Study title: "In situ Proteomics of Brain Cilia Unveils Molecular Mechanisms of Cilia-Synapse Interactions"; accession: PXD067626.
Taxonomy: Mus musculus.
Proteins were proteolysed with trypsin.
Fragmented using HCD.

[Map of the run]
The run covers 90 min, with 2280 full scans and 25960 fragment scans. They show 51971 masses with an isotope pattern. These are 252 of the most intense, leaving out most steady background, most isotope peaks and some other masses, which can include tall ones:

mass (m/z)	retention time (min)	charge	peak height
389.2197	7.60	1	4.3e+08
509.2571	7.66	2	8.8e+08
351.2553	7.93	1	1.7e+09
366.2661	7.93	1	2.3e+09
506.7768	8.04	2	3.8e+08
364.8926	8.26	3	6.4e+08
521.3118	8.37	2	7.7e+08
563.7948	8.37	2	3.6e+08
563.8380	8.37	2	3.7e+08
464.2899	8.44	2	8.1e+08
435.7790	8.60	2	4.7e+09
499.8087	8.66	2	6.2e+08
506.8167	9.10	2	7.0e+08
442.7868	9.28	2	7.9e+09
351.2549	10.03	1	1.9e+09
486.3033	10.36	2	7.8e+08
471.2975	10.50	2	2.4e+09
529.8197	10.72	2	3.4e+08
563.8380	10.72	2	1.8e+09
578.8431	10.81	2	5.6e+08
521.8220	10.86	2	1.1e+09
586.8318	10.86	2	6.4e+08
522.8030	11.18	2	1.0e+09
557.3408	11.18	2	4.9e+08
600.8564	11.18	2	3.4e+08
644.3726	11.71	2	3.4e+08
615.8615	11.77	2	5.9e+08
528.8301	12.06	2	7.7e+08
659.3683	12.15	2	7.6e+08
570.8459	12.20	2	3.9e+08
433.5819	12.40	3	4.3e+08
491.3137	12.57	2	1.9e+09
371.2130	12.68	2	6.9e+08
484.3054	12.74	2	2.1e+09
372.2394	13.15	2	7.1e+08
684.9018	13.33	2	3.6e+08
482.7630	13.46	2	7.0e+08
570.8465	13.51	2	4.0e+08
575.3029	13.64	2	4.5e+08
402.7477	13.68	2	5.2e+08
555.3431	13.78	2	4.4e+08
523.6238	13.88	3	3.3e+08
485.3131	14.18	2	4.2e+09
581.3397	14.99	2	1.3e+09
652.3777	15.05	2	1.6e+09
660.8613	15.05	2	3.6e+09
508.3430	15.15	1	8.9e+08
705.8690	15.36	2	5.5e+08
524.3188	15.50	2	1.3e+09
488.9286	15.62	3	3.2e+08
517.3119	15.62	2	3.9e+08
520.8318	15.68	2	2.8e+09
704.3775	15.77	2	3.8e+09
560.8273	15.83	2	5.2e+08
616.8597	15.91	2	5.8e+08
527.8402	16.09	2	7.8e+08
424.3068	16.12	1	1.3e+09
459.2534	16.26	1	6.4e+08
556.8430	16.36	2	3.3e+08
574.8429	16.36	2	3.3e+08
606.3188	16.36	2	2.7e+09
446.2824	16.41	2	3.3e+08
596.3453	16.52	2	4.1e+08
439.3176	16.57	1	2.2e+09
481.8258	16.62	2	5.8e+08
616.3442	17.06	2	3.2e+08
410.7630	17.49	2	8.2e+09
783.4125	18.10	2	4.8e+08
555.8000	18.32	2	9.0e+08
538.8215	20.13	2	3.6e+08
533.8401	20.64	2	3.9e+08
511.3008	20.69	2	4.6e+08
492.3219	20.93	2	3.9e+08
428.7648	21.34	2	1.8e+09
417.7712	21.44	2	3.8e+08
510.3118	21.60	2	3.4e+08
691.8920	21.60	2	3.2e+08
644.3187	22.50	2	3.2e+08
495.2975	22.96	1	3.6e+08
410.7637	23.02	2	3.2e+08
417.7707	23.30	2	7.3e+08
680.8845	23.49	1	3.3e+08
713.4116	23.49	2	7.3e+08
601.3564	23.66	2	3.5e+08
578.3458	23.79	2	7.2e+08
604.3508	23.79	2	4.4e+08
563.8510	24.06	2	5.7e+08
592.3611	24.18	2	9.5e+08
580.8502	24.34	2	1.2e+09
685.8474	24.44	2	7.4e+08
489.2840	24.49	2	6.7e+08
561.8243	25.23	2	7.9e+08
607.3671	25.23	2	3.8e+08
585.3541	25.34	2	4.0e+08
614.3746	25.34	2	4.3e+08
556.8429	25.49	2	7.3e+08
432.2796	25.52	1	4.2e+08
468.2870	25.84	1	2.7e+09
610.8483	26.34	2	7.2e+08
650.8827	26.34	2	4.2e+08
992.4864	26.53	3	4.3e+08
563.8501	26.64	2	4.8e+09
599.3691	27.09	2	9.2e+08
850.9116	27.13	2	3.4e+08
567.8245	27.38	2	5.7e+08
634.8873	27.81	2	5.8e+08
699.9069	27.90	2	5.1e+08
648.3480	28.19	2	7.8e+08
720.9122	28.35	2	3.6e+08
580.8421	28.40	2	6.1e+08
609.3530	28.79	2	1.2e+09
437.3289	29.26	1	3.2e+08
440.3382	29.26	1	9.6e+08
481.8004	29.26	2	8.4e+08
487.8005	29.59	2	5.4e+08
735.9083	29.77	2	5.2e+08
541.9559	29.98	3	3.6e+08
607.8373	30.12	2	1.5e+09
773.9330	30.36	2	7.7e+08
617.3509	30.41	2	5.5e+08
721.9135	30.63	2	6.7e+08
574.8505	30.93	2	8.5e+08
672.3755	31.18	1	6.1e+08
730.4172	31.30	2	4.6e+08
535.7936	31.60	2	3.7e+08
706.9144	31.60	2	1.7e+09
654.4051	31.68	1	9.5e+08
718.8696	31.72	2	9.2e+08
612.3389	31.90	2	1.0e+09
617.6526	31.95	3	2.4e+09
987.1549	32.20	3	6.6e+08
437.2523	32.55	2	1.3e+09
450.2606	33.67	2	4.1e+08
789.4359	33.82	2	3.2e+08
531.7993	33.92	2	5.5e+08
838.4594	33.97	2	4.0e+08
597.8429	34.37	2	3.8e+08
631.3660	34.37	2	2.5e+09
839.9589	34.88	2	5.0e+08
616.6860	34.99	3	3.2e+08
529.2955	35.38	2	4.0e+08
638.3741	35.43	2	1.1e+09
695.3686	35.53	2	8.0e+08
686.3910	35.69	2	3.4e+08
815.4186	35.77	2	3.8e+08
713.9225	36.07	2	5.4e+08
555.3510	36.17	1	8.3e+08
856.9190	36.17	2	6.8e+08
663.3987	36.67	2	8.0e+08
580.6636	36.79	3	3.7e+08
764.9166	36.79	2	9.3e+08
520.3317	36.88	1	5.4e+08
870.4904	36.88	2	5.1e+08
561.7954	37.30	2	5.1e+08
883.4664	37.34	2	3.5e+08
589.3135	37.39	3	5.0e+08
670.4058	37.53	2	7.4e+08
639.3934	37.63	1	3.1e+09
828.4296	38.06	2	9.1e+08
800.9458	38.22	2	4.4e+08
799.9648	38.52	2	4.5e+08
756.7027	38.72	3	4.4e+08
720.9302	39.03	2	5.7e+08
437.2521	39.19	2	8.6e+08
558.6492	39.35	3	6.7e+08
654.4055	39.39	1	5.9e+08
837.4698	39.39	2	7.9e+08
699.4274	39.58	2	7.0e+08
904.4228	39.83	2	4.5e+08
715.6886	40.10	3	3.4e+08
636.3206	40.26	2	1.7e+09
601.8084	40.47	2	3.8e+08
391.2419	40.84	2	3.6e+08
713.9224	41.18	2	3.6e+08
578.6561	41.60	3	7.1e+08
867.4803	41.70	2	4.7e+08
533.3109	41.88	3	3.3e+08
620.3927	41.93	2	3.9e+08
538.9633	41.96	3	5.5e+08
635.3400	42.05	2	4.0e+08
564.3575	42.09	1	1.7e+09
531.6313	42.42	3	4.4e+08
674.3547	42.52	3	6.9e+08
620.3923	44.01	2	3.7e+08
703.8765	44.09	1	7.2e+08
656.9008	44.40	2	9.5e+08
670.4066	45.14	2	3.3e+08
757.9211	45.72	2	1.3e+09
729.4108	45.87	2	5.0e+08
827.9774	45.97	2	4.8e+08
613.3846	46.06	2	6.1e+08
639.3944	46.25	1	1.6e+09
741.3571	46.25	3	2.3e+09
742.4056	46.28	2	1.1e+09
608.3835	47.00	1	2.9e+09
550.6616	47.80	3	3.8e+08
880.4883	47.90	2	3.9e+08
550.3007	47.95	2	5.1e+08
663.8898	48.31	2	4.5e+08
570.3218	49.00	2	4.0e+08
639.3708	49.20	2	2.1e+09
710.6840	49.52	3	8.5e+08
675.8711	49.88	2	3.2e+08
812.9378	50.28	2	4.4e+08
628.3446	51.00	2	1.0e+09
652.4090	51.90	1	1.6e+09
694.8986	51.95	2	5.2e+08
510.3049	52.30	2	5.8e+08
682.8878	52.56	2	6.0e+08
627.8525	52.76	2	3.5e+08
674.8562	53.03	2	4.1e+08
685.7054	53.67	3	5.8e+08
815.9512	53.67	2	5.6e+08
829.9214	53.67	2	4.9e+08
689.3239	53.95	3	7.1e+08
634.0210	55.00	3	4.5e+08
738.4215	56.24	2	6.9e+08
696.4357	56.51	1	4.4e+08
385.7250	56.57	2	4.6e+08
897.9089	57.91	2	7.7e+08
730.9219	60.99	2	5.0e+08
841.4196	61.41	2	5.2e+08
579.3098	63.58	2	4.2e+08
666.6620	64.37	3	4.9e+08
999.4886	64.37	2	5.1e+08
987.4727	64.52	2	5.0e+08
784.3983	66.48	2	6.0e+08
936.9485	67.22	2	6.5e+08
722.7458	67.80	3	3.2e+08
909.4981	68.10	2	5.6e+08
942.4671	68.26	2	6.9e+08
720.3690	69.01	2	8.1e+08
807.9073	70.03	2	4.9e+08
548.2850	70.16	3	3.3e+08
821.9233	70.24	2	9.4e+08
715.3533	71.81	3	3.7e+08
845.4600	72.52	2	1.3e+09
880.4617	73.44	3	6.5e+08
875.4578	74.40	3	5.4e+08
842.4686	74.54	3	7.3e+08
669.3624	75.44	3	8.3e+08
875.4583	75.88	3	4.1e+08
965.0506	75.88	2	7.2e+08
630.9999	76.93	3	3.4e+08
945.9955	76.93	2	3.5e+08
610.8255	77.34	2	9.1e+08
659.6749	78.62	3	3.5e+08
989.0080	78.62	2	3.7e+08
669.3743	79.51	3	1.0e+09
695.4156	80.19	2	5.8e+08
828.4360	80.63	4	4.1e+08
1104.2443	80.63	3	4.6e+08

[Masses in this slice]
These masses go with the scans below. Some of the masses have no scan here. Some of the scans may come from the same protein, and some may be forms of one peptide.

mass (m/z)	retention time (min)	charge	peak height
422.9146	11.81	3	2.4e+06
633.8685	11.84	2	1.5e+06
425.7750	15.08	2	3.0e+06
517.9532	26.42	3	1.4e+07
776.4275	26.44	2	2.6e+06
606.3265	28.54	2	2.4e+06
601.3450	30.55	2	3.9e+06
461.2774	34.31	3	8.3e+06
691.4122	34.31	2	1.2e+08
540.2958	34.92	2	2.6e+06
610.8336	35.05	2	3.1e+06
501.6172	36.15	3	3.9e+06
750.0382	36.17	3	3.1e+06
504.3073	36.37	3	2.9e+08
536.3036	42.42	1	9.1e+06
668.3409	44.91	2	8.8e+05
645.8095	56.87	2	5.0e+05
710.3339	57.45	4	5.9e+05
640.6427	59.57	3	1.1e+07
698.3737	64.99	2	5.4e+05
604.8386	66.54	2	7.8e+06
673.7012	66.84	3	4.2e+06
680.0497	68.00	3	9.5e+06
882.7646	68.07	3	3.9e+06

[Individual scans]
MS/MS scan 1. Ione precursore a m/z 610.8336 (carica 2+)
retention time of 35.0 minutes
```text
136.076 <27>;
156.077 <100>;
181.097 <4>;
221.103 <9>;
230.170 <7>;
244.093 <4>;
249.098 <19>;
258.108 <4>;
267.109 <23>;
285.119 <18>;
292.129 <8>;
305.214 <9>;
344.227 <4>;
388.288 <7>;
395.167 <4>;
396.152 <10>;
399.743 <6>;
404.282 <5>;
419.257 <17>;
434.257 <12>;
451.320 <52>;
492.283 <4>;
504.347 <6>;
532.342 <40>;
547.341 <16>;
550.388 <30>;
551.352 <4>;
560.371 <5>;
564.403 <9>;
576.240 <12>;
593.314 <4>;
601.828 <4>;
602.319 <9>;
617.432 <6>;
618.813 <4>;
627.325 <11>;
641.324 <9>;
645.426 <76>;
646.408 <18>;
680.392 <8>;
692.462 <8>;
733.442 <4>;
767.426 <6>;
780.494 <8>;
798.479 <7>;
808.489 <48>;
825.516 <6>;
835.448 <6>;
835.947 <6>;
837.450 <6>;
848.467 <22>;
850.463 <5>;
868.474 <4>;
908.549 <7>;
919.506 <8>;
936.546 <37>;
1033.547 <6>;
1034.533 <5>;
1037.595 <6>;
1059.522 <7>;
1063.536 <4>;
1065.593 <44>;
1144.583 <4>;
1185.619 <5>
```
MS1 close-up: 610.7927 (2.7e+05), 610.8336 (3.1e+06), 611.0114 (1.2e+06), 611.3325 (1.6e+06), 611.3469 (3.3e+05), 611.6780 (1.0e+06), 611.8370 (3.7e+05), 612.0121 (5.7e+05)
Likeliest peptide: (+304.21)-NLLYQEH
Certainty: 99%
From: Serine/threonine-protein kinase WNK3 (Wnk3, Q80XP9)
Annotation: 136.076 is Imm-Y, 156.077 is y1, 258.108 is internal QE, 267.109 is y2-H2O, 285.119 is y2, 292.129 is internal YQ, 305.214 is whole tag, 395.167 is y3-H2O, 396.152 is y3-NH3, 419.257 is b1, 504.347 is a2, 532.342 is b2, 576.240 is y4, 601.828 is parent-H2O++, 602.319 is parent-NH3++, 617.432 is a3, 645.426 is b3, 780.494 is a4, 808.489 is b4, 908.549 is a5, 936.546 is b5, 1037.595 is a6, 1065.593 is b6

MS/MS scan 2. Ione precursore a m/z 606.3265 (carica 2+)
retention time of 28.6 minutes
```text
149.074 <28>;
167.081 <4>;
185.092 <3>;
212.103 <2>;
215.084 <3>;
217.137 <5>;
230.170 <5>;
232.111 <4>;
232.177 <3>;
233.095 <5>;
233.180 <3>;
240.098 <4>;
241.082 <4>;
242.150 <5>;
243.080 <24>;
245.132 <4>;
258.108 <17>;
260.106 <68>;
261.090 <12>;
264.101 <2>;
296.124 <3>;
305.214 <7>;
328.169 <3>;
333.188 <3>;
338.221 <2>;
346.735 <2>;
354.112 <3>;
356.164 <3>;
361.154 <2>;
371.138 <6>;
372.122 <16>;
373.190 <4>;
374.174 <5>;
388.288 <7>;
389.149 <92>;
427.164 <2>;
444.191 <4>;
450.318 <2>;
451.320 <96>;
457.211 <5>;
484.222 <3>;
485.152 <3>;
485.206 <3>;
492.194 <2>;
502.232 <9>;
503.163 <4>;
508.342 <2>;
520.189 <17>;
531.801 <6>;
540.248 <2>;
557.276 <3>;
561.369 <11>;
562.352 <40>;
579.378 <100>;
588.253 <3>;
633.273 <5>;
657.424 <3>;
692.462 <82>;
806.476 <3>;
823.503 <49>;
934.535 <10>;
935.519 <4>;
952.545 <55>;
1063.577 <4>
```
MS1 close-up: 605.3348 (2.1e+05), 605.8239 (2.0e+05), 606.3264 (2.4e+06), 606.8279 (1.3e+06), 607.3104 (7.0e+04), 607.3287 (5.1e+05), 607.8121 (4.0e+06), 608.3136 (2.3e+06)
Likeliest peptide: MQEMLQK(+304.21)
Certainty: 99%
From: Septin-5 (Septin5, Q9Z2Q6)
Annotation: 217.137 is internal ML-CO, 232.111 is a2, 233.095 is internal EM-CO, 240.098 is internal QE-H2O, 242.150 is internal LQ, 243.080 is b2-NH3, 245.132 is internal ML, 258.108 is internal QE, 260.106 is b2, 261.090 is internal EM, 305.214 is whole tag, 356.164 is internal EML-H2O, 361.154 is a3, 371.138 is b3-H2O, 372.122 is b3-NH3, 373.190 is internal MLQ, 374.174 is internal EML, 389.149 is b3, 451.320 is y1, 492.194 is a4, 502.232 is internal QEML, 503.163 is b4-NH3, 520.189 is b4, 531.801 is y6-H2O++, 561.369 is y2-H2O, 562.352 is y2-NH3, 579.378 is y2, 633.273 is b5, 692.462 is y3, 806.476 is y4-NH3, 823.503 is y4, 934.535 is y5-H2O, 935.519 is y5-NH3, 952.545 is y5, 1063.577 is y6-NH3

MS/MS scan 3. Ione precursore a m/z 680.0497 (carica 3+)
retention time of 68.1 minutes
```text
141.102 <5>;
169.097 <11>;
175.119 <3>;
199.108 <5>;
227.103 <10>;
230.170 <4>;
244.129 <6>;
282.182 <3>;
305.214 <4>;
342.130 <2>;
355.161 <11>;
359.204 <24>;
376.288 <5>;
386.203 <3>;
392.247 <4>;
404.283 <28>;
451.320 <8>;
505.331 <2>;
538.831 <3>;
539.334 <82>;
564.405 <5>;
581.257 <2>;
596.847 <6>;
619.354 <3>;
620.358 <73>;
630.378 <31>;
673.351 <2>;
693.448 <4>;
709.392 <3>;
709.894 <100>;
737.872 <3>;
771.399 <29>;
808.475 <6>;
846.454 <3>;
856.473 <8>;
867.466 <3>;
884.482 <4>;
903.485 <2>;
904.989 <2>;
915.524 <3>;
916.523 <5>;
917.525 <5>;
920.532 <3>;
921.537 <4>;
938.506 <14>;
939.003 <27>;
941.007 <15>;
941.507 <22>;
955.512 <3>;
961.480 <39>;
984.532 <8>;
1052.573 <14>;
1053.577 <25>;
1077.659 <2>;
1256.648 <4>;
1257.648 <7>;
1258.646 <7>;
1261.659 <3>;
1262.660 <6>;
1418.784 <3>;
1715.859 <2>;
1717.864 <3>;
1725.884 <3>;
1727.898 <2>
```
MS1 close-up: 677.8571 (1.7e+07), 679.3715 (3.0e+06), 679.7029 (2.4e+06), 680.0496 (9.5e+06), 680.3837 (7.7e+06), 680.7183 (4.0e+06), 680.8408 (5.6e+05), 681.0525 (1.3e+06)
Likeliest peptide: (+304.21)-SLDPEDIRDELK(+304.21)
Certainty: 99%
From: Metabotropic glycine receptor (Gpr158, Q8C419)
Annotation: 199.108 is internal PE-CO, 227.103 is internal PE, 305.214 is whole tag, 342.130 is internal DPE, 392.247 is b1, 451.320 is y1, 505.331 is b2, 539.334 is y6++, 564.405 is y2, 596.847 is y7++, 620.358 is b3, 673.351 is b9++, 693.448 is y3, 709.894 is y9++, 737.872 is b10++, 808.475 is y4, 846.454 is b5, 961.480 is b6, 1077.659 is y6, 1418.784 is y9

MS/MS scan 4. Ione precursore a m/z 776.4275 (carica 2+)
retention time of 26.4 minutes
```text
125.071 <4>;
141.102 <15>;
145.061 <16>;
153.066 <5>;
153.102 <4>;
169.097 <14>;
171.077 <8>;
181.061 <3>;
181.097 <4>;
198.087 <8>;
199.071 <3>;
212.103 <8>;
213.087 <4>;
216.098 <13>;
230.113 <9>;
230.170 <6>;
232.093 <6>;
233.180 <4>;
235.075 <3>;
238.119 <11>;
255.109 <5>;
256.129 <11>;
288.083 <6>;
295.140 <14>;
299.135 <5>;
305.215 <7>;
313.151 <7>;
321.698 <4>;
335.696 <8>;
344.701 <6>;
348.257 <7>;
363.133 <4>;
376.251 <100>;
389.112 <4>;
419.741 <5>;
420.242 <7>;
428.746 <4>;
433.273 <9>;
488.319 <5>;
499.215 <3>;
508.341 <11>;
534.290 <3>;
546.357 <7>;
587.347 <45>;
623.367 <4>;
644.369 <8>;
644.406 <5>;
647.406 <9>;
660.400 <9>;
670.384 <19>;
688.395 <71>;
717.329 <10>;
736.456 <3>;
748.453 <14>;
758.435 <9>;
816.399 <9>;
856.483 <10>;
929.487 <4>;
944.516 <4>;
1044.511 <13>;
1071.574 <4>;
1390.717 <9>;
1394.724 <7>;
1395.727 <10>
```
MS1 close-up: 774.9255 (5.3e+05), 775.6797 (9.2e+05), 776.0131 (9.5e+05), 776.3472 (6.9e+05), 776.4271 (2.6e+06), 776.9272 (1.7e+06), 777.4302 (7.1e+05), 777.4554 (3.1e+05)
Likeliest peptide: (+304.21)-DC(+57.02)HVIDGK(+304.21)
Certainty: 90%
From: Tubulin polymerization-promoting protein (Tppp, Q7TQD2)
Annotation: 305.215 is whole tag, 420.242 is b1, 508.341 is y2, 623.367 is y3, 717.329 is b3, 736.456 is y4, 816.399 is b4, 929.487 is b5, 1044.511 is b6

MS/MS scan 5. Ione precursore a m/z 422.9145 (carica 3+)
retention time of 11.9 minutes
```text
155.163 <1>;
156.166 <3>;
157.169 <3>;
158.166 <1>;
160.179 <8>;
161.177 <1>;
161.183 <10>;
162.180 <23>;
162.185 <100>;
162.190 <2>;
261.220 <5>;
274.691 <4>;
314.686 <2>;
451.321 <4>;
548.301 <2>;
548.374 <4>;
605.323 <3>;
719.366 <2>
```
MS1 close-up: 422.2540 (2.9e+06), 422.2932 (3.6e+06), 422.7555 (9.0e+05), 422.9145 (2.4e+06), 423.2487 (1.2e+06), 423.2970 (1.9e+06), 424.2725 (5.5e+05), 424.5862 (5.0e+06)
Likeliest peptide: (+304.21)-EGGGNPK(+304.21)
Certainty: 90%
From: Talin-2 (Tln2, Q71LX4)
Annotation: 274.691 is y2++, 451.321 is y1, 548.301 is b3, 548.374 is y2, 605.323 is b4, 719.366 is b5

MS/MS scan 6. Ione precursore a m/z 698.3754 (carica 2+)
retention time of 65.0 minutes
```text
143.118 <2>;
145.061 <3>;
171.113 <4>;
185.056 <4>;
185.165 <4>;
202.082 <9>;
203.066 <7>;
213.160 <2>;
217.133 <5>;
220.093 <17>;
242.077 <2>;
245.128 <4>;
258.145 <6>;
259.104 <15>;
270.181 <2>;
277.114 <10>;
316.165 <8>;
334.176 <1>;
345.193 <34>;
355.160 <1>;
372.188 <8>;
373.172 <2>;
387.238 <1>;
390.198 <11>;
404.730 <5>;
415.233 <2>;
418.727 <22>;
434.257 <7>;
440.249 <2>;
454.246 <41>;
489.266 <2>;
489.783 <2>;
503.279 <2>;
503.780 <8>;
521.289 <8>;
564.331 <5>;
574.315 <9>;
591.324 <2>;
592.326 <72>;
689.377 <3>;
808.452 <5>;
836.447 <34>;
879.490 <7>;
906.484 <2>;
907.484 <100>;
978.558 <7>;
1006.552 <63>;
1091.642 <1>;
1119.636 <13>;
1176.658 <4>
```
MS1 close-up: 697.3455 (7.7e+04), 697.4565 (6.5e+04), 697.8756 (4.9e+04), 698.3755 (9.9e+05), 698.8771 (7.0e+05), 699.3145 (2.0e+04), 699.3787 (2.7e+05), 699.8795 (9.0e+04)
Likeliest peptide: (+304.21)-ESAPFAVIGSN
Certainty: 99%
From: Septin-5 (Septin5, Q9Z2Q6)
Annotation: 143.118 is internal AV-CO, 145.061 is internal GS, 171.113 is internal AV, 185.165 is internal VI-CO, 202.082 is y2-H2O, 203.066 is y2-NH3, 213.160 is internal VI, 217.133 is internal PF-CO, 220.093 is y2, 245.128 is internal PF, 258.145 is internal IGS, 259.104 is y3-H2O, 270.181 is internal VIG, 277.114 is y3, 316.165 is internal APF, 372.188 is y4-H2O, 373.172 is y4-NH3, 390.198 is y4, 415.233 is internal PFAV, 434.257 is b1, 489.266 is y5, 503.279 is b2-H2O, 521.289 is b2, 564.331 is a3, 574.315 is b3-H2O, 592.326 is b3, 689.377 is b4, 808.452 is a5, 836.447 is b5, 879.490 is a6, 907.484 is b6, 978.558 is a7, 1006.552 is b7, 1091.642 is a8, 1119.636 is b8, 1176.658 is b9

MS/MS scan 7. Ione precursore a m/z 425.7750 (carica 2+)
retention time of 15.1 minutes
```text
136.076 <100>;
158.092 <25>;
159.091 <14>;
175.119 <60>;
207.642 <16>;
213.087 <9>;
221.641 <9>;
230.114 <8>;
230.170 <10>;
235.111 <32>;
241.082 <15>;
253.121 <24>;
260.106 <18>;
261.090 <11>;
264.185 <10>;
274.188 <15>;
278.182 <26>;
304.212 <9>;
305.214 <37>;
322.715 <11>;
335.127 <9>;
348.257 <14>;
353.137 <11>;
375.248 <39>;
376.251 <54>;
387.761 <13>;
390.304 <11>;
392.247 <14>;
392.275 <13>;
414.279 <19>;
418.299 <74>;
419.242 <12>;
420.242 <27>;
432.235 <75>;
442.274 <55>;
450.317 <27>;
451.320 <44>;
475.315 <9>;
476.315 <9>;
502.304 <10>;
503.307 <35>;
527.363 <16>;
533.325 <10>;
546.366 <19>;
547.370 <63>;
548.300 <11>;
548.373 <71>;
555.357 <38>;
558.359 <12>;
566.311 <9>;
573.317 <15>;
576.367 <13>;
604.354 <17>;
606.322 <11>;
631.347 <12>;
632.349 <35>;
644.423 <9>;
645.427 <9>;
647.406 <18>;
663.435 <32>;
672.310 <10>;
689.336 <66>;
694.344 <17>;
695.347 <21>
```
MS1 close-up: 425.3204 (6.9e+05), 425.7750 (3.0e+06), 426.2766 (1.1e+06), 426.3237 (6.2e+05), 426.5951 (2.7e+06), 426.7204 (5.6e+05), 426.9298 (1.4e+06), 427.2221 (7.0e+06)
Likeliest peptide: unassigned

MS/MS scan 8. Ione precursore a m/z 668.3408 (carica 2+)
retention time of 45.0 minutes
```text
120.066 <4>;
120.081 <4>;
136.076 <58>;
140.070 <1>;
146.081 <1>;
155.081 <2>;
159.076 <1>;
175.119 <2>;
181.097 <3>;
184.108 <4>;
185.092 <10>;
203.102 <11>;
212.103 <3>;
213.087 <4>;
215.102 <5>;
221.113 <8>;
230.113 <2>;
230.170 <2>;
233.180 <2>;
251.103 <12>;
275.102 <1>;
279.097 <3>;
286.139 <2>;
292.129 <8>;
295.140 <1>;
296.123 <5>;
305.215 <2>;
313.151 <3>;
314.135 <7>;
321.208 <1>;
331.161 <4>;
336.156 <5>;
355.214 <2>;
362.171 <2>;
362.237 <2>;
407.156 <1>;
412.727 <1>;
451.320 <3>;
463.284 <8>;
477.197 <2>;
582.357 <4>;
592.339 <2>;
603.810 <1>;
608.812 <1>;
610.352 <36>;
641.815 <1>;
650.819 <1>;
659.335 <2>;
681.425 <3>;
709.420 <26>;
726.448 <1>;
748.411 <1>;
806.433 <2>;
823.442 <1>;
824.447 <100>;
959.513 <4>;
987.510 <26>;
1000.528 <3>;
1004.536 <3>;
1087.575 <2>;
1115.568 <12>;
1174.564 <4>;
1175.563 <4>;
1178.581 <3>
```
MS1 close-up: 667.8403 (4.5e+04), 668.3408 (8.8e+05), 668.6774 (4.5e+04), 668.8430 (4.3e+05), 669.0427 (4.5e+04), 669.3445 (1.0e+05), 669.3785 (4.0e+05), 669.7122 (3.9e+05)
Likeliest peptide: (+304.21)-GTFVDYQTT
Certainty: 99%
From: Talin-2 (Tln2, Q71LX4)
Annotation: 120.066 is y1, 120.081 is Imm-F, 136.076 is Imm-Y, 203.102 is y2-H2O, 212.103 is internal QT-H2O, 215.102 is internal VD, 221.113 is y2, 230.113 is internal QT, 251.103 is internal DY-CO, 279.097 is internal DY, 292.129 is internal YQ, 305.215 is whole tag, 331.161 is y3-H2O, 362.171 is internal FVD, 362.237 is b1, 407.156 is internal DYQ, 463.284 is b2, 582.357 is a3, 592.339 is b3-H2O, 610.352 is b3, 659.335 is parent-H2O++, 681.425 is a4, 709.420 is b4, 806.433 is b5-H2O, 824.447 is b5, 959.513 is a6, 987.510 is b6, 1087.575 is a7, 1115.568 is b7

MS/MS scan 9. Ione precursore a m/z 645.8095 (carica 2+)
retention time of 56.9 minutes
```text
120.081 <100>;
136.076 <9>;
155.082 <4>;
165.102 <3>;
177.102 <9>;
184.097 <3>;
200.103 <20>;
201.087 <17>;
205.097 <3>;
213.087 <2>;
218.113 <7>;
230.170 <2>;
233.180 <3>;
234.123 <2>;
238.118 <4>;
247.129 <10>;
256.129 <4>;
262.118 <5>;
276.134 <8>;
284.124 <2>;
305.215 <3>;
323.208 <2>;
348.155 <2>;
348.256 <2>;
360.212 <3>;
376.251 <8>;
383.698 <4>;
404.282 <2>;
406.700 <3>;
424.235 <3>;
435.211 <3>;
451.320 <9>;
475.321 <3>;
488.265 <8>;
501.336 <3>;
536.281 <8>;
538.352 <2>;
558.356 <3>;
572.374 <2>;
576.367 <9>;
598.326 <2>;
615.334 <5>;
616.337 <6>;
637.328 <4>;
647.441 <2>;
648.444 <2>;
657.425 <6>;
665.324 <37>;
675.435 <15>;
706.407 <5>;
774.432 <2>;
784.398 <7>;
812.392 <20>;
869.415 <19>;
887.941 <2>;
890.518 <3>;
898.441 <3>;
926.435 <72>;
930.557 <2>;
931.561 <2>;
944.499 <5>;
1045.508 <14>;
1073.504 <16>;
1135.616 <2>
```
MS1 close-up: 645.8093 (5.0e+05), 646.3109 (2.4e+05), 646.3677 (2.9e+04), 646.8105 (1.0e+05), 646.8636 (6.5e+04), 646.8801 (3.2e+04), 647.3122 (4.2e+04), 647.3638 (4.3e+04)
Likeliest peptide: (+304.21)-AC(+57.02)EFGGFQA
Certainty: 99%
From: Talin-2 (Tln2, Q71LX4)
Annotation: 120.081 is Imm-F, 177.102 is internal FG-CO, 200.103 is y2-H2O, 201.087 is y2-NH3, 205.097 is internal FG, 218.113 is y2, 262.118 is internal FGG, 276.134 is internal FQ, 305.215 is whole tag, 348.155 is y3-NH3, 348.256 is a1, 376.251 is b1, 536.281 is b2, 637.328 is a3, 665.324 is b3, 784.398 is a4, 812.392 is b4, 869.415 is b5, 898.441 is a6, 926.435 is b6, 1045.508 is a7, 1073.504 is b7

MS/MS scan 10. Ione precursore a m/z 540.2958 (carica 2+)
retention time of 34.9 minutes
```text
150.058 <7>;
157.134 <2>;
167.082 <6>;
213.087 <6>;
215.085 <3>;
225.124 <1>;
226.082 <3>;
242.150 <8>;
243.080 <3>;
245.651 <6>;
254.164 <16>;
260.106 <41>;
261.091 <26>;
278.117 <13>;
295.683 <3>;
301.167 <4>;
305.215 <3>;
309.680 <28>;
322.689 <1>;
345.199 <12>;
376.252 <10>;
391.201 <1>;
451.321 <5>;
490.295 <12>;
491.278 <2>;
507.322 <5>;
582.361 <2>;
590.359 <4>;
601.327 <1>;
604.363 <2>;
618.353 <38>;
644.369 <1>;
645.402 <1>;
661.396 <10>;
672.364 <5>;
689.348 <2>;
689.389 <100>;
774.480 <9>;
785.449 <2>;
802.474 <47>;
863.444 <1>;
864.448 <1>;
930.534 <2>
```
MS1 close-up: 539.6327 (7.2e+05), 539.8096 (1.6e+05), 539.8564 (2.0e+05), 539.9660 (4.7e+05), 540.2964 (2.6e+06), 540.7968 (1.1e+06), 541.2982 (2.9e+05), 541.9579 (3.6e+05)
Likeliest peptide: (+304.21)-ANQAIQM
Certainty: 99%
From: Talin-2 (Tln2, Q71LX4) (or a close relative)
Annotation: 150.058 is y1, 242.150 is internal IQ, 260.106 is y2-H2O, 261.091 is y2-NH3, 278.117 is y2, 305.215 is whole tag, 376.252 is b1, 391.201 is y3, 490.295 is b2, 590.359 is a3, 601.327 is b3-NH3, 618.353 is b3, 661.396 is a4, 672.364 is b4-NH3, 689.389 is b4, 774.480 is a5, 785.449 is b5-NH3, 802.474 is b5, 930.534 is b6

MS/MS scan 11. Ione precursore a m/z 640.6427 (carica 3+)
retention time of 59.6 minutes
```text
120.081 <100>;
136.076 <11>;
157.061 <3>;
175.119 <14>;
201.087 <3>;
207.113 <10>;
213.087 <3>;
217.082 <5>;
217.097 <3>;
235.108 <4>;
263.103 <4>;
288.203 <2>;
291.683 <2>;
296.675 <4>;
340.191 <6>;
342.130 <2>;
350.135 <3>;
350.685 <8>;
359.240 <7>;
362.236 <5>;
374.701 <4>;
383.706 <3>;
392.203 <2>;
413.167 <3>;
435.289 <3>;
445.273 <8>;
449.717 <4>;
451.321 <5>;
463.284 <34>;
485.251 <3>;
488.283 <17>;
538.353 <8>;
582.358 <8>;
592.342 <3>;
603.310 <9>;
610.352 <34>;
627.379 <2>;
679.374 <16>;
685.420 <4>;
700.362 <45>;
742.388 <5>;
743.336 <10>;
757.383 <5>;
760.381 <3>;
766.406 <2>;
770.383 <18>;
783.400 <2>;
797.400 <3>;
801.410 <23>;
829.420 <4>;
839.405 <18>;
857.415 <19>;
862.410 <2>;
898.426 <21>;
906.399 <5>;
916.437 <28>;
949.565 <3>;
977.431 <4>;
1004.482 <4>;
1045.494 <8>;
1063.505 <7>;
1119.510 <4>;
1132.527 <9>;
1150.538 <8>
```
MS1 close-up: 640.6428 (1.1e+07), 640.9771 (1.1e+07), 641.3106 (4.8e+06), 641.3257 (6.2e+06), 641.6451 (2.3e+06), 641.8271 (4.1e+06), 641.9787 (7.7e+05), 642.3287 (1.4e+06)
Likeliest peptide: (+304.21)-GTFC(+57.02)SFDTPDEAIR
Certainty: 99%
From: 4-aminobutyrate aminotransferase, mitochondrial (Abat, P61922)
Annotation: 120.081 is Imm-F, 175.119 is y1, 201.087 is internal EA, 207.113 is internal SF-CO, 213.087 is internal PD, 217.082 is internal DT, 217.097 is internal SF-H2O, 235.108 is internal SF, 263.103 is internal FD, 288.203 is y2, 342.130 is internal PDE, 350.135 is internal SFD, 350.685 is y6++, 359.240 is y3, 362.236 is b1, 392.203 is y7-H2O++, 413.167 is internal PDEA, 435.289 is a2, 445.273 is b2-H2O, 449.717 is y8-H2O++, 463.284 is b2, 488.283 is y4, 582.358 is a3, 592.342 is b3-H2O, 603.310 is y5, 610.352 is b3, 700.362 is y6, 742.388 is a4, 770.383 is b4, 783.400 is y7-H2O, 801.410 is y7, 829.420 is a5, 839.405 is b5-H2O, 857.415 is b5, 898.426 is y8-H2O, 916.437 is y8, 1004.482 is b6, 1045.494 is y9-H2O, 1063.505 is y9, 1119.510 is b7, 1132.527 is y10-H2O, 1150.538 is y10

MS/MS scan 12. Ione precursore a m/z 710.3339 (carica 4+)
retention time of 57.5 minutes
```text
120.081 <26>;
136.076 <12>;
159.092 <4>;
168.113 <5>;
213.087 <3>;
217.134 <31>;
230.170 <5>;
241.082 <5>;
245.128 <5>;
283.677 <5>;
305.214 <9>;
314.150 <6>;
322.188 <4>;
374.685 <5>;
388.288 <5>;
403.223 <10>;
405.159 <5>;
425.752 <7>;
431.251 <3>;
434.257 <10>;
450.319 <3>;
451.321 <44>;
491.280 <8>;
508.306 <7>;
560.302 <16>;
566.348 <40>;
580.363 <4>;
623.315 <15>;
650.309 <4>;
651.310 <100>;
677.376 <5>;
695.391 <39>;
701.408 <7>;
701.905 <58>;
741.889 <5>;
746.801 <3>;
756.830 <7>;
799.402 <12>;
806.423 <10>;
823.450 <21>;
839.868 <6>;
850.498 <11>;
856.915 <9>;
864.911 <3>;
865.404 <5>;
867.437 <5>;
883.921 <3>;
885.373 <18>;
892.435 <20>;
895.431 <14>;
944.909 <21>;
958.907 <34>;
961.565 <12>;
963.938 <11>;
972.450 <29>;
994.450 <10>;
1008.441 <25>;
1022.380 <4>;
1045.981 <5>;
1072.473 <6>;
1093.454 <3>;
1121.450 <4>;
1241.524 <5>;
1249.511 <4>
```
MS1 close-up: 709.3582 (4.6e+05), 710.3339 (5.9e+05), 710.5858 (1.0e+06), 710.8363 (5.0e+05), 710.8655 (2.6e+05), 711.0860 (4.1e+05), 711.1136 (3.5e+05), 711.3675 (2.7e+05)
Likeliest peptide: (+304.21)-EGC(+57.02)PFC(+57.02)ADDRPC(+57.02)FVQEDK(+304.21)
Certainty: 99%
From: Metabotropic glycine receptor (Gpr158, Q8C419)
Annotation: 120.081 is Imm-F, 217.134 is internal PF-CO, 245.128 is internal PF, 283.677 is y2++, 305.214 is whole tag, 403.223 is y4-H2O++, 405.159 is internal C(+57.02)PF, 434.257 is b1, 451.321 is y1, 491.280 is b2, 566.348 is y2, 623.315 is a3, 651.310 is b3, 677.376 is y3-H2O, 695.391 is y3, 741.889 is y9++, 756.830 is b10++, 799.402 is y10++, 806.423 is y4-NH3, 823.450 is y4, 856.915 is y11++, 867.437 is a5, 883.921 is y12-NH3++, 885.373 is b12++, 892.435 is y12++, 895.431 is b5, 958.907 is b13++, 963.938 is y13-NH3++, 972.450 is y13++, 1008.441 is b14++, 1045.981 is y14++, 1072.473 is b15++, 1241.524 is b8

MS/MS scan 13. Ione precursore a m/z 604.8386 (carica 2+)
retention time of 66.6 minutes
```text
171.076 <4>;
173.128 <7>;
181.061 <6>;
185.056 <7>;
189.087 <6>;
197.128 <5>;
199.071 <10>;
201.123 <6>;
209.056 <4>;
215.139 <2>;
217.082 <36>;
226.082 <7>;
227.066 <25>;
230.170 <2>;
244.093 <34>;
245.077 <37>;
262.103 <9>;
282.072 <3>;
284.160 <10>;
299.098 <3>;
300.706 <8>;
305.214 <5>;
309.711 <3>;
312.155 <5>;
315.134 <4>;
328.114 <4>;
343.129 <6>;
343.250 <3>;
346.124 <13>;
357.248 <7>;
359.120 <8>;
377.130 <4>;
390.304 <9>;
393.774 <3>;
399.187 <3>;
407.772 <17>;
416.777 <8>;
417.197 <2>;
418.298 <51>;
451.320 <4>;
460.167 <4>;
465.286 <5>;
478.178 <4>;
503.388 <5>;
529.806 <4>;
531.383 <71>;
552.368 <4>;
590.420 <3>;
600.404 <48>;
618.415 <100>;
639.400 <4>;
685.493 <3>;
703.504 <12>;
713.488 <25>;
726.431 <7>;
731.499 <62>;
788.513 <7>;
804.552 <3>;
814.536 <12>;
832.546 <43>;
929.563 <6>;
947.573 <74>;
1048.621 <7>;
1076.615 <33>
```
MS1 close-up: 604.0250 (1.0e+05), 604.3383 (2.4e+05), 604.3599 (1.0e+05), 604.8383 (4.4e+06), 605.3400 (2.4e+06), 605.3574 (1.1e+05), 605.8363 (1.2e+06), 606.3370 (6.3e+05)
Likeliest peptide: (+304.21)-LISLTDEN
Certainty: 99%
From: Endoplasmin (Hsp90b1, P08113)
Annotation: 173.128 is internal IS-CO, 189.087 is internal TD-CO, 197.128 is internal LT-H2O, 199.071 is internal TD-H2O, 201.123 is internal IS, 215.139 is internal LT, 217.082 is internal TD, 244.093 is y2-H2O, 245.077 is y2-NH3, 262.103 is y2, 305.214 is whole tag, 328.114 is internal TDE-H2O, 346.124 is internal TDE, 359.120 is y3-H2O, 377.130 is y3, 390.304 is a1, 417.197 is internal SLTD, 418.298 is b1, 460.167 is y4-H2O, 478.178 is y4, 503.388 is a2, 531.383 is b2, 590.420 is a3, 600.404 is b3-H2O, 618.415 is b3, 703.504 is a4, 713.488 is b4-H2O, 731.499 is b4, 804.552 is a5, 814.536 is b5-H2O, 832.546 is b5, 929.563 is b6-H2O, 947.573 is b6, 1048.621 is a7, 1076.615 is b7

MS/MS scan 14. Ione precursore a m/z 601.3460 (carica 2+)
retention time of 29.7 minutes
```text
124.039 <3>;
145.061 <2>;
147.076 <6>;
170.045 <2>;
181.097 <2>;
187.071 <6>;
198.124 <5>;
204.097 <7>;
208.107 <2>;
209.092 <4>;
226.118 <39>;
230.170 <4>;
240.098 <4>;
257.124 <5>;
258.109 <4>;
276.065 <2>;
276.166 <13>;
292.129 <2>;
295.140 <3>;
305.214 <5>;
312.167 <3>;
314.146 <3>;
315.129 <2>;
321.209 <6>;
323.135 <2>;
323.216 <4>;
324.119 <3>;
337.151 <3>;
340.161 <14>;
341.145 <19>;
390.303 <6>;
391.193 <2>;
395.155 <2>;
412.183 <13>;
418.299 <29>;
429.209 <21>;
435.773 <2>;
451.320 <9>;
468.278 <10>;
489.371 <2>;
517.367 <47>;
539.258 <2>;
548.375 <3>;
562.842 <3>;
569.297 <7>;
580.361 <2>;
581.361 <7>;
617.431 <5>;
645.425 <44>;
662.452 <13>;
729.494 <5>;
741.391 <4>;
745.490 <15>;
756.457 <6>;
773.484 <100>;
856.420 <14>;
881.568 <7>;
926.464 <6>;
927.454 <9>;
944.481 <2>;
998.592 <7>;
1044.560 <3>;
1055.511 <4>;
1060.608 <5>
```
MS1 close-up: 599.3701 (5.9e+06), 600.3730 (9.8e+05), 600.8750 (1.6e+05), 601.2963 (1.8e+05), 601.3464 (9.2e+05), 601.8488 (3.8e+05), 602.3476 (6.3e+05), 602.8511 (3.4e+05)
Likeliest peptide: (+304.21)-LVQQPQNA
Certainty: 98%
From: 4-aminobutyrate aminotransferase, mitochondrial (Abat, P61922)
Annotation: 187.071 is y2-NH3, 198.124 is internal QP-CO, 204.097 is y2, 226.118 is internal QP, 257.124 is internal QQ, 305.214 is whole tag, 314.146 is y3-H2O, 315.129 is y3-NH3, 340.161 is internal PQN, 390.303 is a1, 412.183 is y4-NH3, 418.299 is b1, 429.209 is y4, 489.371 is a2, 517.367 is b2, 617.431 is a3, 645.425 is b3, 745.490 is a4, 756.457 is b4-NH3, 773.484 is b4, 998.592 is b6

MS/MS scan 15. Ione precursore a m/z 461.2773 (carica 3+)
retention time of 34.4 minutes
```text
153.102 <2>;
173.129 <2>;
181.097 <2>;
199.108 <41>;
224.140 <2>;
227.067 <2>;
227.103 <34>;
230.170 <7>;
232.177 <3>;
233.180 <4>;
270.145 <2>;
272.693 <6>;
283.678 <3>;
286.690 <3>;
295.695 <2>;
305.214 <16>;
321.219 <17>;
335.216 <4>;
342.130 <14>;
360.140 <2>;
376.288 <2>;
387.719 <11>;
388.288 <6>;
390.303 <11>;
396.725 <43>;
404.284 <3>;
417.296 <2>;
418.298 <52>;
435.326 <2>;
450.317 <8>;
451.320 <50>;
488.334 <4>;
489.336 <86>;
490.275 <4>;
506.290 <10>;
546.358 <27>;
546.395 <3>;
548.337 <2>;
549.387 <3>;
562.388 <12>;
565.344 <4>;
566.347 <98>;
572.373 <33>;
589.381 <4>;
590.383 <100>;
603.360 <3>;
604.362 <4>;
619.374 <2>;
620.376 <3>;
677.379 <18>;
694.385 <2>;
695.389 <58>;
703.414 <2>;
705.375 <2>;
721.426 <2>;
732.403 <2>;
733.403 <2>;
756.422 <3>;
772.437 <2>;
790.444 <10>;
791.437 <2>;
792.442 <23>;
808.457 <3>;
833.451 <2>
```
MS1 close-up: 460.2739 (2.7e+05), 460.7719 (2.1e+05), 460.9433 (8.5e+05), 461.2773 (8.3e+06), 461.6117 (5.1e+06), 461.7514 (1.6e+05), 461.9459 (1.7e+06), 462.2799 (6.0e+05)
Likeliest peptide: (+304.21)-LATPEDK(+304.21)
Certainty: 98%
From: Septin-5 (Septin5, Q9Z2Q6) (or a close relative)
Annotation: 181.097 is internal TP-H2O, 199.108 is internal TP, 227.103 is internal PE, 270.145 is internal ATP, 283.678 is y2++, 305.214 is whole tag, 342.130 is internal PED, 387.719 is y4-H2O++, 390.303 is a1, 396.725 is y4++, 418.298 is b1, 451.320 is y1, 489.336 is b2, 548.337 is y2-H2O, 562.388 is a3, 566.347 is y2, 572.373 is b3-H2O, 590.383 is b3, 677.379 is y3-H2O, 695.389 is y3, 792.442 is y4

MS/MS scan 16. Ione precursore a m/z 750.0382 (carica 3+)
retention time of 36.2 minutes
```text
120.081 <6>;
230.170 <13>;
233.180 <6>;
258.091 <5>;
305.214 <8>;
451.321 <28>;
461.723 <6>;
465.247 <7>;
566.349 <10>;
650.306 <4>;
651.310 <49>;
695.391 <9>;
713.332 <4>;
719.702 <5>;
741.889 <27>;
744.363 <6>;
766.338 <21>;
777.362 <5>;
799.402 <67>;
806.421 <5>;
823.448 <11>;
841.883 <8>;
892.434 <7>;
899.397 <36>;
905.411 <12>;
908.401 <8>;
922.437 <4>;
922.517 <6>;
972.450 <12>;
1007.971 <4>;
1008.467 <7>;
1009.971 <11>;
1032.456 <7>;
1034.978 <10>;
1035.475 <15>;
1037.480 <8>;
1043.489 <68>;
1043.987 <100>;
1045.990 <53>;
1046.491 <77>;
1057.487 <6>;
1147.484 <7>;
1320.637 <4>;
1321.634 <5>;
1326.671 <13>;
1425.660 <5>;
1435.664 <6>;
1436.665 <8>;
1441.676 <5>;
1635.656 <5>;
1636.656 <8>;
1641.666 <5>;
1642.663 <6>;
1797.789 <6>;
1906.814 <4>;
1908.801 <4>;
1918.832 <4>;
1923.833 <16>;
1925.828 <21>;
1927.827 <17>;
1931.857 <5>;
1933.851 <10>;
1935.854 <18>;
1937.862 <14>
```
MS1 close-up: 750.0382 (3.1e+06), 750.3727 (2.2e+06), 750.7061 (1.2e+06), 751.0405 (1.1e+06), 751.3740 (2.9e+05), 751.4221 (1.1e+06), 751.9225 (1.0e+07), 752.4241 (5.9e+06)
Relative to scan 12, the neutral mass is about 590.21 Da lighter. Recurring here: scan 12's y1, y2, y3, y4, y9++, y10++ and y12++. Shifted by that mass, divided by the ion's charge: that scan's b8 to 651.310 (b3 here), b10++ to 461.723 (b5++ here), b14++ to 713.332 (b9++ here), b15++ to 777.362 (b10++ here).
Likeliest peptide: (+304.21)-C(+57.02)ADDRPC(+57.02)FVQEDK(+304.21)
Certainty: 99%
From: Metabotropic glycine receptor (Gpr158, Q8C419)
Annotation: 120.081 is Imm-F, 305.214 is whole tag, 451.321 is y1, 461.723 is b5++, 465.247 is b1, 566.349 is y2, 651.310 is b3, 695.391 is y3, 713.332 is b9++, 741.889 is y9++, 744.363 is parent-NH3+++, 766.338 is b4, 777.362 is b10++, 799.402 is y10++, 806.421 is y4-NH3, 823.448 is y4, 841.883 is b11++, 892.434 is y12++, 899.397 is b12++, 905.411 is b5-NH3, 922.437 is b5, 922.517 is y5, 1326.671 is y8, 1425.660 is b9, 1797.789 is b12

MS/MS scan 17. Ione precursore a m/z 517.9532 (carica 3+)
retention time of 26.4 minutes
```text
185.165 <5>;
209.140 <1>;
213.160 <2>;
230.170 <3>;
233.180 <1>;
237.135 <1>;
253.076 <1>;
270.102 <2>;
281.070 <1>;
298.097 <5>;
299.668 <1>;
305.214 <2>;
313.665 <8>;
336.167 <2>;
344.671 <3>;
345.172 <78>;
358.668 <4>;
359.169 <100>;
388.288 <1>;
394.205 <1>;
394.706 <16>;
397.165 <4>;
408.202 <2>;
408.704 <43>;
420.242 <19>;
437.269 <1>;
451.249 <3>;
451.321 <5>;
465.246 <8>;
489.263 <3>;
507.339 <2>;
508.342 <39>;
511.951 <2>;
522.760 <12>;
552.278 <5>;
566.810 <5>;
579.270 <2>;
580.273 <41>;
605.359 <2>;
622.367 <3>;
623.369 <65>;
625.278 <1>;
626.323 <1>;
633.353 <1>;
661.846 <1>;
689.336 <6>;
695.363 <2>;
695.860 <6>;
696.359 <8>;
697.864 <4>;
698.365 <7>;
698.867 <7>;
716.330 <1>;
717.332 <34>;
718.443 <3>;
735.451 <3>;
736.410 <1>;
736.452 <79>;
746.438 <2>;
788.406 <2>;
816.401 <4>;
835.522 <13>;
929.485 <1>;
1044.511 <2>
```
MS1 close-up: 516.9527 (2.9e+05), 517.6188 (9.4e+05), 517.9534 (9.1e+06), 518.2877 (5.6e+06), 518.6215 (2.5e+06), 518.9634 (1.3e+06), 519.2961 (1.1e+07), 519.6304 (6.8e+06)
The same neutral mass as scan 4, in a different charge state and at about the same time. Recurring here: scan 4's b1, b3, b4, b5, b6, y2, y3 and y4.
Likeliest peptide: (+304.21)-DC(+57.02)HVIDGK(+304.21)
Certainty: 99%
From: Tubulin polymerization-promoting protein (Tppp, Q7TQD2)
Annotation: 185.165 is internal VI-CO, 209.140 is internal HV-CO, 213.160 is internal VI, 237.135 is internal HV, 270.102 is internal C(+57.02)H-CO, 298.097 is internal C(+57.02)H, 305.214 is whole tag, 359.169 is b3++, 397.165 is internal C(+57.02)HV, 408.704 is b4++, 420.242 is b1, 451.321 is y1, 465.246 is b5++, 508.342 is y2, 511.951 is parent-H2O+++, 522.760 is b6++, 552.278 is a2, 566.810 is y7++, 580.273 is b2, 605.359 is y3-H2O, 623.369 is y3, 689.336 is a3, 717.332 is b3, 718.443 is y4-H2O, 736.452 is y4, 788.406 is a4, 816.401 is b4, 835.522 is y5, 929.485 is b5, 1044.511 is b6

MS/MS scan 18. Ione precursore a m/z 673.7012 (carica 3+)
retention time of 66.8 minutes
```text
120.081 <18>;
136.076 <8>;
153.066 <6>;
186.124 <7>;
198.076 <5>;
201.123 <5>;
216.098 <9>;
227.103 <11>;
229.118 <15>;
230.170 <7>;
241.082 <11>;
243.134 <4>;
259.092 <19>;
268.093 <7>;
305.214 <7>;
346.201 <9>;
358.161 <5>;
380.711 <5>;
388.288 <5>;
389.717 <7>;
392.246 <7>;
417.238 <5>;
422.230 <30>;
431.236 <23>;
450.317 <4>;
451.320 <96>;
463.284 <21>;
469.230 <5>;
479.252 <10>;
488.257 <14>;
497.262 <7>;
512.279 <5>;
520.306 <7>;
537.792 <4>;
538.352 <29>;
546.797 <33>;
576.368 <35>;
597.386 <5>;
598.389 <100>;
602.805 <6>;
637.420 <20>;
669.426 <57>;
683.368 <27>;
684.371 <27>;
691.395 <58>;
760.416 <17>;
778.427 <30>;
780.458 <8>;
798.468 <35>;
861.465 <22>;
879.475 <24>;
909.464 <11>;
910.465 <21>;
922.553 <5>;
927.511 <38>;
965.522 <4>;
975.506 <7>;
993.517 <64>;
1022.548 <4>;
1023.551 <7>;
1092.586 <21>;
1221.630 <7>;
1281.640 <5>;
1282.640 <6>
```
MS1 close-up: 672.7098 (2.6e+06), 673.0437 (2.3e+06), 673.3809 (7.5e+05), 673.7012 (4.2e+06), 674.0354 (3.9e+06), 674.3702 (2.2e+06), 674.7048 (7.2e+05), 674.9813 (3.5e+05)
Likeliest peptide: (+304.21)-SALDSTNVEEAFK(+304.21)
Certainty: 99%
From: Ras-related protein Rab-11B (Rab11b, P46638)
Annotation: 120.081 is Imm-F, 201.123 is internal LD-CO, 216.098 is internal TN, 229.118 is internal LD, 241.082 is internal EE-H2O, 259.092 is internal EE, 305.214 is whole tag, 358.161 is internal VEE, 392.246 is b1, 451.320 is y1, 463.284 is b2, 576.368 is b3, 598.389 is y2, 669.426 is y3, 691.395 is b4, 760.416 is b5-H2O, 778.427 is b5, 780.458 is y4-H2O, 798.468 is y4, 861.465 is b6-H2O, 879.475 is b6, 927.511 is y5, 965.522 is a7, 975.506 is b7-H2O, 993.517 is b7, 1092.586 is b8, 1221.630 is b9

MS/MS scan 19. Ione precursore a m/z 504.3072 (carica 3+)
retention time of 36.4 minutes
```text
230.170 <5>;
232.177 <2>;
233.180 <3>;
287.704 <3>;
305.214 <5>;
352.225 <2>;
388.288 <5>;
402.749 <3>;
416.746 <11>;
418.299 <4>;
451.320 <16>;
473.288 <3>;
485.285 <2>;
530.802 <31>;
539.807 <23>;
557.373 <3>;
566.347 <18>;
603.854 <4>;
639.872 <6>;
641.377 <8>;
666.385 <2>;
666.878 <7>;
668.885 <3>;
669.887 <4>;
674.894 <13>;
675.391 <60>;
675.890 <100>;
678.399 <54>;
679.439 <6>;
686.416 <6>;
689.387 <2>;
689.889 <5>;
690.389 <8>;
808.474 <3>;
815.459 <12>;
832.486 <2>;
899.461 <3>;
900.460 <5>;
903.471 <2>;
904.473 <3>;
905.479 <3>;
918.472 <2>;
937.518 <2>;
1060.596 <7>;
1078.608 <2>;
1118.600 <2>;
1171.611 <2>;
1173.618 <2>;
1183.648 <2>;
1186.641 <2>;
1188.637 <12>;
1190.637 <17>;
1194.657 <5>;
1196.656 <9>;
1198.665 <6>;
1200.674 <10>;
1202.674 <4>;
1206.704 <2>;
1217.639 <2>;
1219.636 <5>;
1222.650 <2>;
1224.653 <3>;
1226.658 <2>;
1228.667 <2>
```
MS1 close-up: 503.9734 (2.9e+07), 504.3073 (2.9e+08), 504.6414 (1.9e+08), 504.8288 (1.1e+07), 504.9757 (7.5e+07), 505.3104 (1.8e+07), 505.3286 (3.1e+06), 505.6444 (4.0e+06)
Likeliest peptide: (+304.21)-IREEIDK(+304.21)
Certainty: 99%
From: Septin-5 (Septin5, Q9Z2Q6)
Annotation: 287.704 is b2++, 305.214 is whole tag, 352.225 is b3++, 416.746 is b4++, 418.299 is b1, 451.320 is y1, 473.288 is b5++, 530.802 is b6++, 557.373 is b2-NH3, 566.347 is y2, 686.416 is b3-NH3, 808.474 is y4, 815.459 is b4-NH3, 832.486 is b4, 937.518 is y5, 1060.596 is b6

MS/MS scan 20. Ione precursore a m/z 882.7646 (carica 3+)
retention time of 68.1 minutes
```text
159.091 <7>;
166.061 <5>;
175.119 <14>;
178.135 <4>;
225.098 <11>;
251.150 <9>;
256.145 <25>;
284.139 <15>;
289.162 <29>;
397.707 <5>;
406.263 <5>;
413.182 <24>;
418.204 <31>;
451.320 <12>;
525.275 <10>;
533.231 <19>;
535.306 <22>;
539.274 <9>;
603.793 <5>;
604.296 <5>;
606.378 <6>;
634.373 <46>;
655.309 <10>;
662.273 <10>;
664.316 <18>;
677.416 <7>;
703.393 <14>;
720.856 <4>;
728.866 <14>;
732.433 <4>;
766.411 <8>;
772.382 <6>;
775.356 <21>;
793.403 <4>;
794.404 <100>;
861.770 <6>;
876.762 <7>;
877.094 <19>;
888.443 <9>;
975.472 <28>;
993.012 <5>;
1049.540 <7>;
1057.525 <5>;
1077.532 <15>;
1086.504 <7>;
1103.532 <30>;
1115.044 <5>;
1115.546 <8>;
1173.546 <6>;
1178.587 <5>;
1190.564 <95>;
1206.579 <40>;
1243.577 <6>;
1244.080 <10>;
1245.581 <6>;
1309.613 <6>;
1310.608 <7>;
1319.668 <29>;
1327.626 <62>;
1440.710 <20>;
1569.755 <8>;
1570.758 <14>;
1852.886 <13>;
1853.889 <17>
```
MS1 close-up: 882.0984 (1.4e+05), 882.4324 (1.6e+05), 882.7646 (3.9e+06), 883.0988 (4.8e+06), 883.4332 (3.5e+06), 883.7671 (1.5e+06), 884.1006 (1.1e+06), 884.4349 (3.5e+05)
Likeliest peptide: (+304.21)-TEVC(+57.02)PWEIHSQSLLEDENR
Certainty: 99%
From: Metabotropic glycine receptor (Gpr158, Q8C419)
Annotation: 159.091 is Imm-W, 175.119 is y1, 225.098 is internal HS, 251.150 is internal IH, 256.145 is internal PW-CO, 284.139 is internal PW, 289.162 is y2, 406.263 is b1, 413.182 is internal PWE, 418.204 is y3, 533.231 is y4, 535.306 is b2, 606.378 is a3, 634.373 is b3, 655.309 is y11-H2O++, 662.273 is y5, 664.316 is y11++, 720.856 is y12++, 728.866 is b9++, 766.411 is a4, 772.382 is b10++, 775.356 is y6, 794.404 is b4, 876.762 is parent-H2O+++, 877.094 is parent-NH3+++, 888.443 is y7, 975.472 is y8, 993.012 is b14++, 1049.540 is a6, 1057.525 is b15++, 1077.532 is b6, 1086.504 is y9-NH3, 1103.532 is y9, 1115.044 is b16++, 1115.546 is b16++ isotope, 1173.546 is y10-NH3, 1178.587 is a7, 1190.564 is y10, 1206.579 is b7, 1309.613 is y11-H2O, 1310.608 is y11-NH3, 1319.668 is b8, 1327.626 is y11, 1440.710 is y12, 1569.755 is y13, 1570.758 is y13 isotope, 1852.886 is y15, 1853.889 is y15 isotope

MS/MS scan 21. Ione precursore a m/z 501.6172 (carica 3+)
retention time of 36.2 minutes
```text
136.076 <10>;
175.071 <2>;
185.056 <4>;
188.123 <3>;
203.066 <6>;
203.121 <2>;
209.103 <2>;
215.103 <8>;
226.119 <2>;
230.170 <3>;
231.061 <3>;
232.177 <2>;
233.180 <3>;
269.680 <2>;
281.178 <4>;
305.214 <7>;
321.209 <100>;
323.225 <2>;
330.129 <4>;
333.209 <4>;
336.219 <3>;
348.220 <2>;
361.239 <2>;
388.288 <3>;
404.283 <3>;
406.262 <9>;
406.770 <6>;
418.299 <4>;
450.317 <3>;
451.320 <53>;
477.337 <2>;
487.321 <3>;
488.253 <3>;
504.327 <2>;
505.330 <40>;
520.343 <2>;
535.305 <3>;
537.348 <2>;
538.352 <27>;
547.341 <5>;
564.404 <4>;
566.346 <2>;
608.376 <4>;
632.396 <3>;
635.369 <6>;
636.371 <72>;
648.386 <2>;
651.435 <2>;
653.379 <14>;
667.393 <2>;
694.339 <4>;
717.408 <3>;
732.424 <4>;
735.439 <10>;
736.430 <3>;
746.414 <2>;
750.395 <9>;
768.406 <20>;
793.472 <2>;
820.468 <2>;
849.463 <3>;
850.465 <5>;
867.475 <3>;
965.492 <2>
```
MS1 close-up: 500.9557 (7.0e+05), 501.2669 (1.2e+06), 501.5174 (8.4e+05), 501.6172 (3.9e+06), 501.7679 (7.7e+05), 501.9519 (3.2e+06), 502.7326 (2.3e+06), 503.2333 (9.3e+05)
Likeliest peptide: (+304.21)-TVMVDDSK(+304.21)
Certainty: 99%
From: Talin-2 (Tln2, Q71LX4)
Annotation: 175.071 is internal DS-CO, 185.056 is internal DS-H2O, 203.066 is internal DS, 215.103 is internal VD, 231.061 is internal DD, 269.680 is y2++, 305.214 is whole tag, 330.129 is internal VDD, 406.262 is b1, 451.320 is y1, 477.337 is a2, 487.321 is b2-H2O, 505.330 is b2, 520.343 is y2-H2O, 538.352 is y2, 608.376 is a3, 635.369 is y3-H2O, 636.371 is b3, 653.379 is y3, 735.439 is b4, 750.395 is y4-H2O, 768.406 is y4, 849.463 is y5-H2O, 850.465 is b5, 867.475 is y5, 965.492 is b6

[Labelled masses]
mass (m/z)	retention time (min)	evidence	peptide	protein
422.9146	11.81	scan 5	(+304.21)-EGGGNPK(+304.21)	Tln2
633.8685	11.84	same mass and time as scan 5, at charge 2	(+304.21)-EGGGNPK(+304.21)	Tln2
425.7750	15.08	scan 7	not assigned	-
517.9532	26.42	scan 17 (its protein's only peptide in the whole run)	(+304.21)-DC(+57.02)HVIDGK(+304.21)	Tppp (rests on one peptide)
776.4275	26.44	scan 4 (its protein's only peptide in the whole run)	(+304.21)-DC(+57.02)HVIDGK(+304.21)	Tppp (rests on one peptide)
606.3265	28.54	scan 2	MQEMLQK(+304.21)	Septin5
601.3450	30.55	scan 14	(+304.21)-LVQQPQNA	Abat
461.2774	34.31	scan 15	(+304.21)-LATPEDK(+304.21)	Septin5 (or a close relative)
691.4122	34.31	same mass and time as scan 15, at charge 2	(+304.21)-LATPEDK(+304.21)	Septin5 (or a close relative)
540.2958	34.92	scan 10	(+304.21)-ANQAIQM	Tln2 (or a close relative)
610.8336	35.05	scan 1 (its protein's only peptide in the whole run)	(+304.21)-NLLYQEH	Wnk3 (rests on one peptide)
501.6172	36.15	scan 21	(+304.21)-TVMVDDSK(+304.21)	Tln2
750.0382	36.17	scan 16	(+304.21)-C(+57.02)ADDRPC(+57.02)FVQEDK(+304.21)	Gpr158
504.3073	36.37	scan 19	(+304.21)-IREEIDK(+304.21)	Septin5
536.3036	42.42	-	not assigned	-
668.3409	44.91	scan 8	(+304.21)-GTFVDYQTT	Tln2
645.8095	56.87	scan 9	(+304.21)-AC(+57.02)EFGGFQA	Tln2
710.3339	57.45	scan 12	(+304.21)-EGC(+57.02)PFC(+57.02)ADDRPC(+57.02)FVQEDK(+304.21)	Gpr158
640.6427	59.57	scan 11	(+304.21)-GTFC(+57.02)SFDTPDEAIR	Abat
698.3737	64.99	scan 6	(+304.21)-ESAPFAVIGSN	Septin5
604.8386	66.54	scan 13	(+304.21)-LISLTDEN	Hsp90b1
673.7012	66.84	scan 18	(+304.21)-SALDSTNVEEAFK(+304.21)	Rab11b
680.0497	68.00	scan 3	(+304.21)-SLDPEDIRDELK(+304.21)	Gpr158
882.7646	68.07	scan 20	(+304.21)-TEVC(+57.02)PWEIHSQSLLEDENR	Gpr158

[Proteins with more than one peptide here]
- Scans 2, 6, 15 and 19: 4 peptides of Septin-5 (Septin5, Q9Z2Q6). These scans cover residues 11-17, 206-212, 240-250 and 355-361 of its 369 residues. 1 of the peptides could also come from a close relative.
- Scans 3, 12, 16 and 20: 4 peptides of Metabotropic glycine receptor (Gpr158, Q8C419). These scans cover residues 397-414, 708-719 and 1063-1081 of its 1200 residues.
- Scans 5, 8, 9, 10 and 21: 5 peptides of Talin-2 (Tln2, Q71LX4). These scans cover residues 101-108, 237-245, 1473-1479, 1784-1790 and 1800-1808 of its 2375 residues. 1 of the peptides could also come from a close relative.
- Scans 11 and 14: 2 peptides of 4-aminobutyrate aminotransferase, mitochondrial (Abat, P61922). These scans cover residues 115-122 and 437-450 of its 500 residues.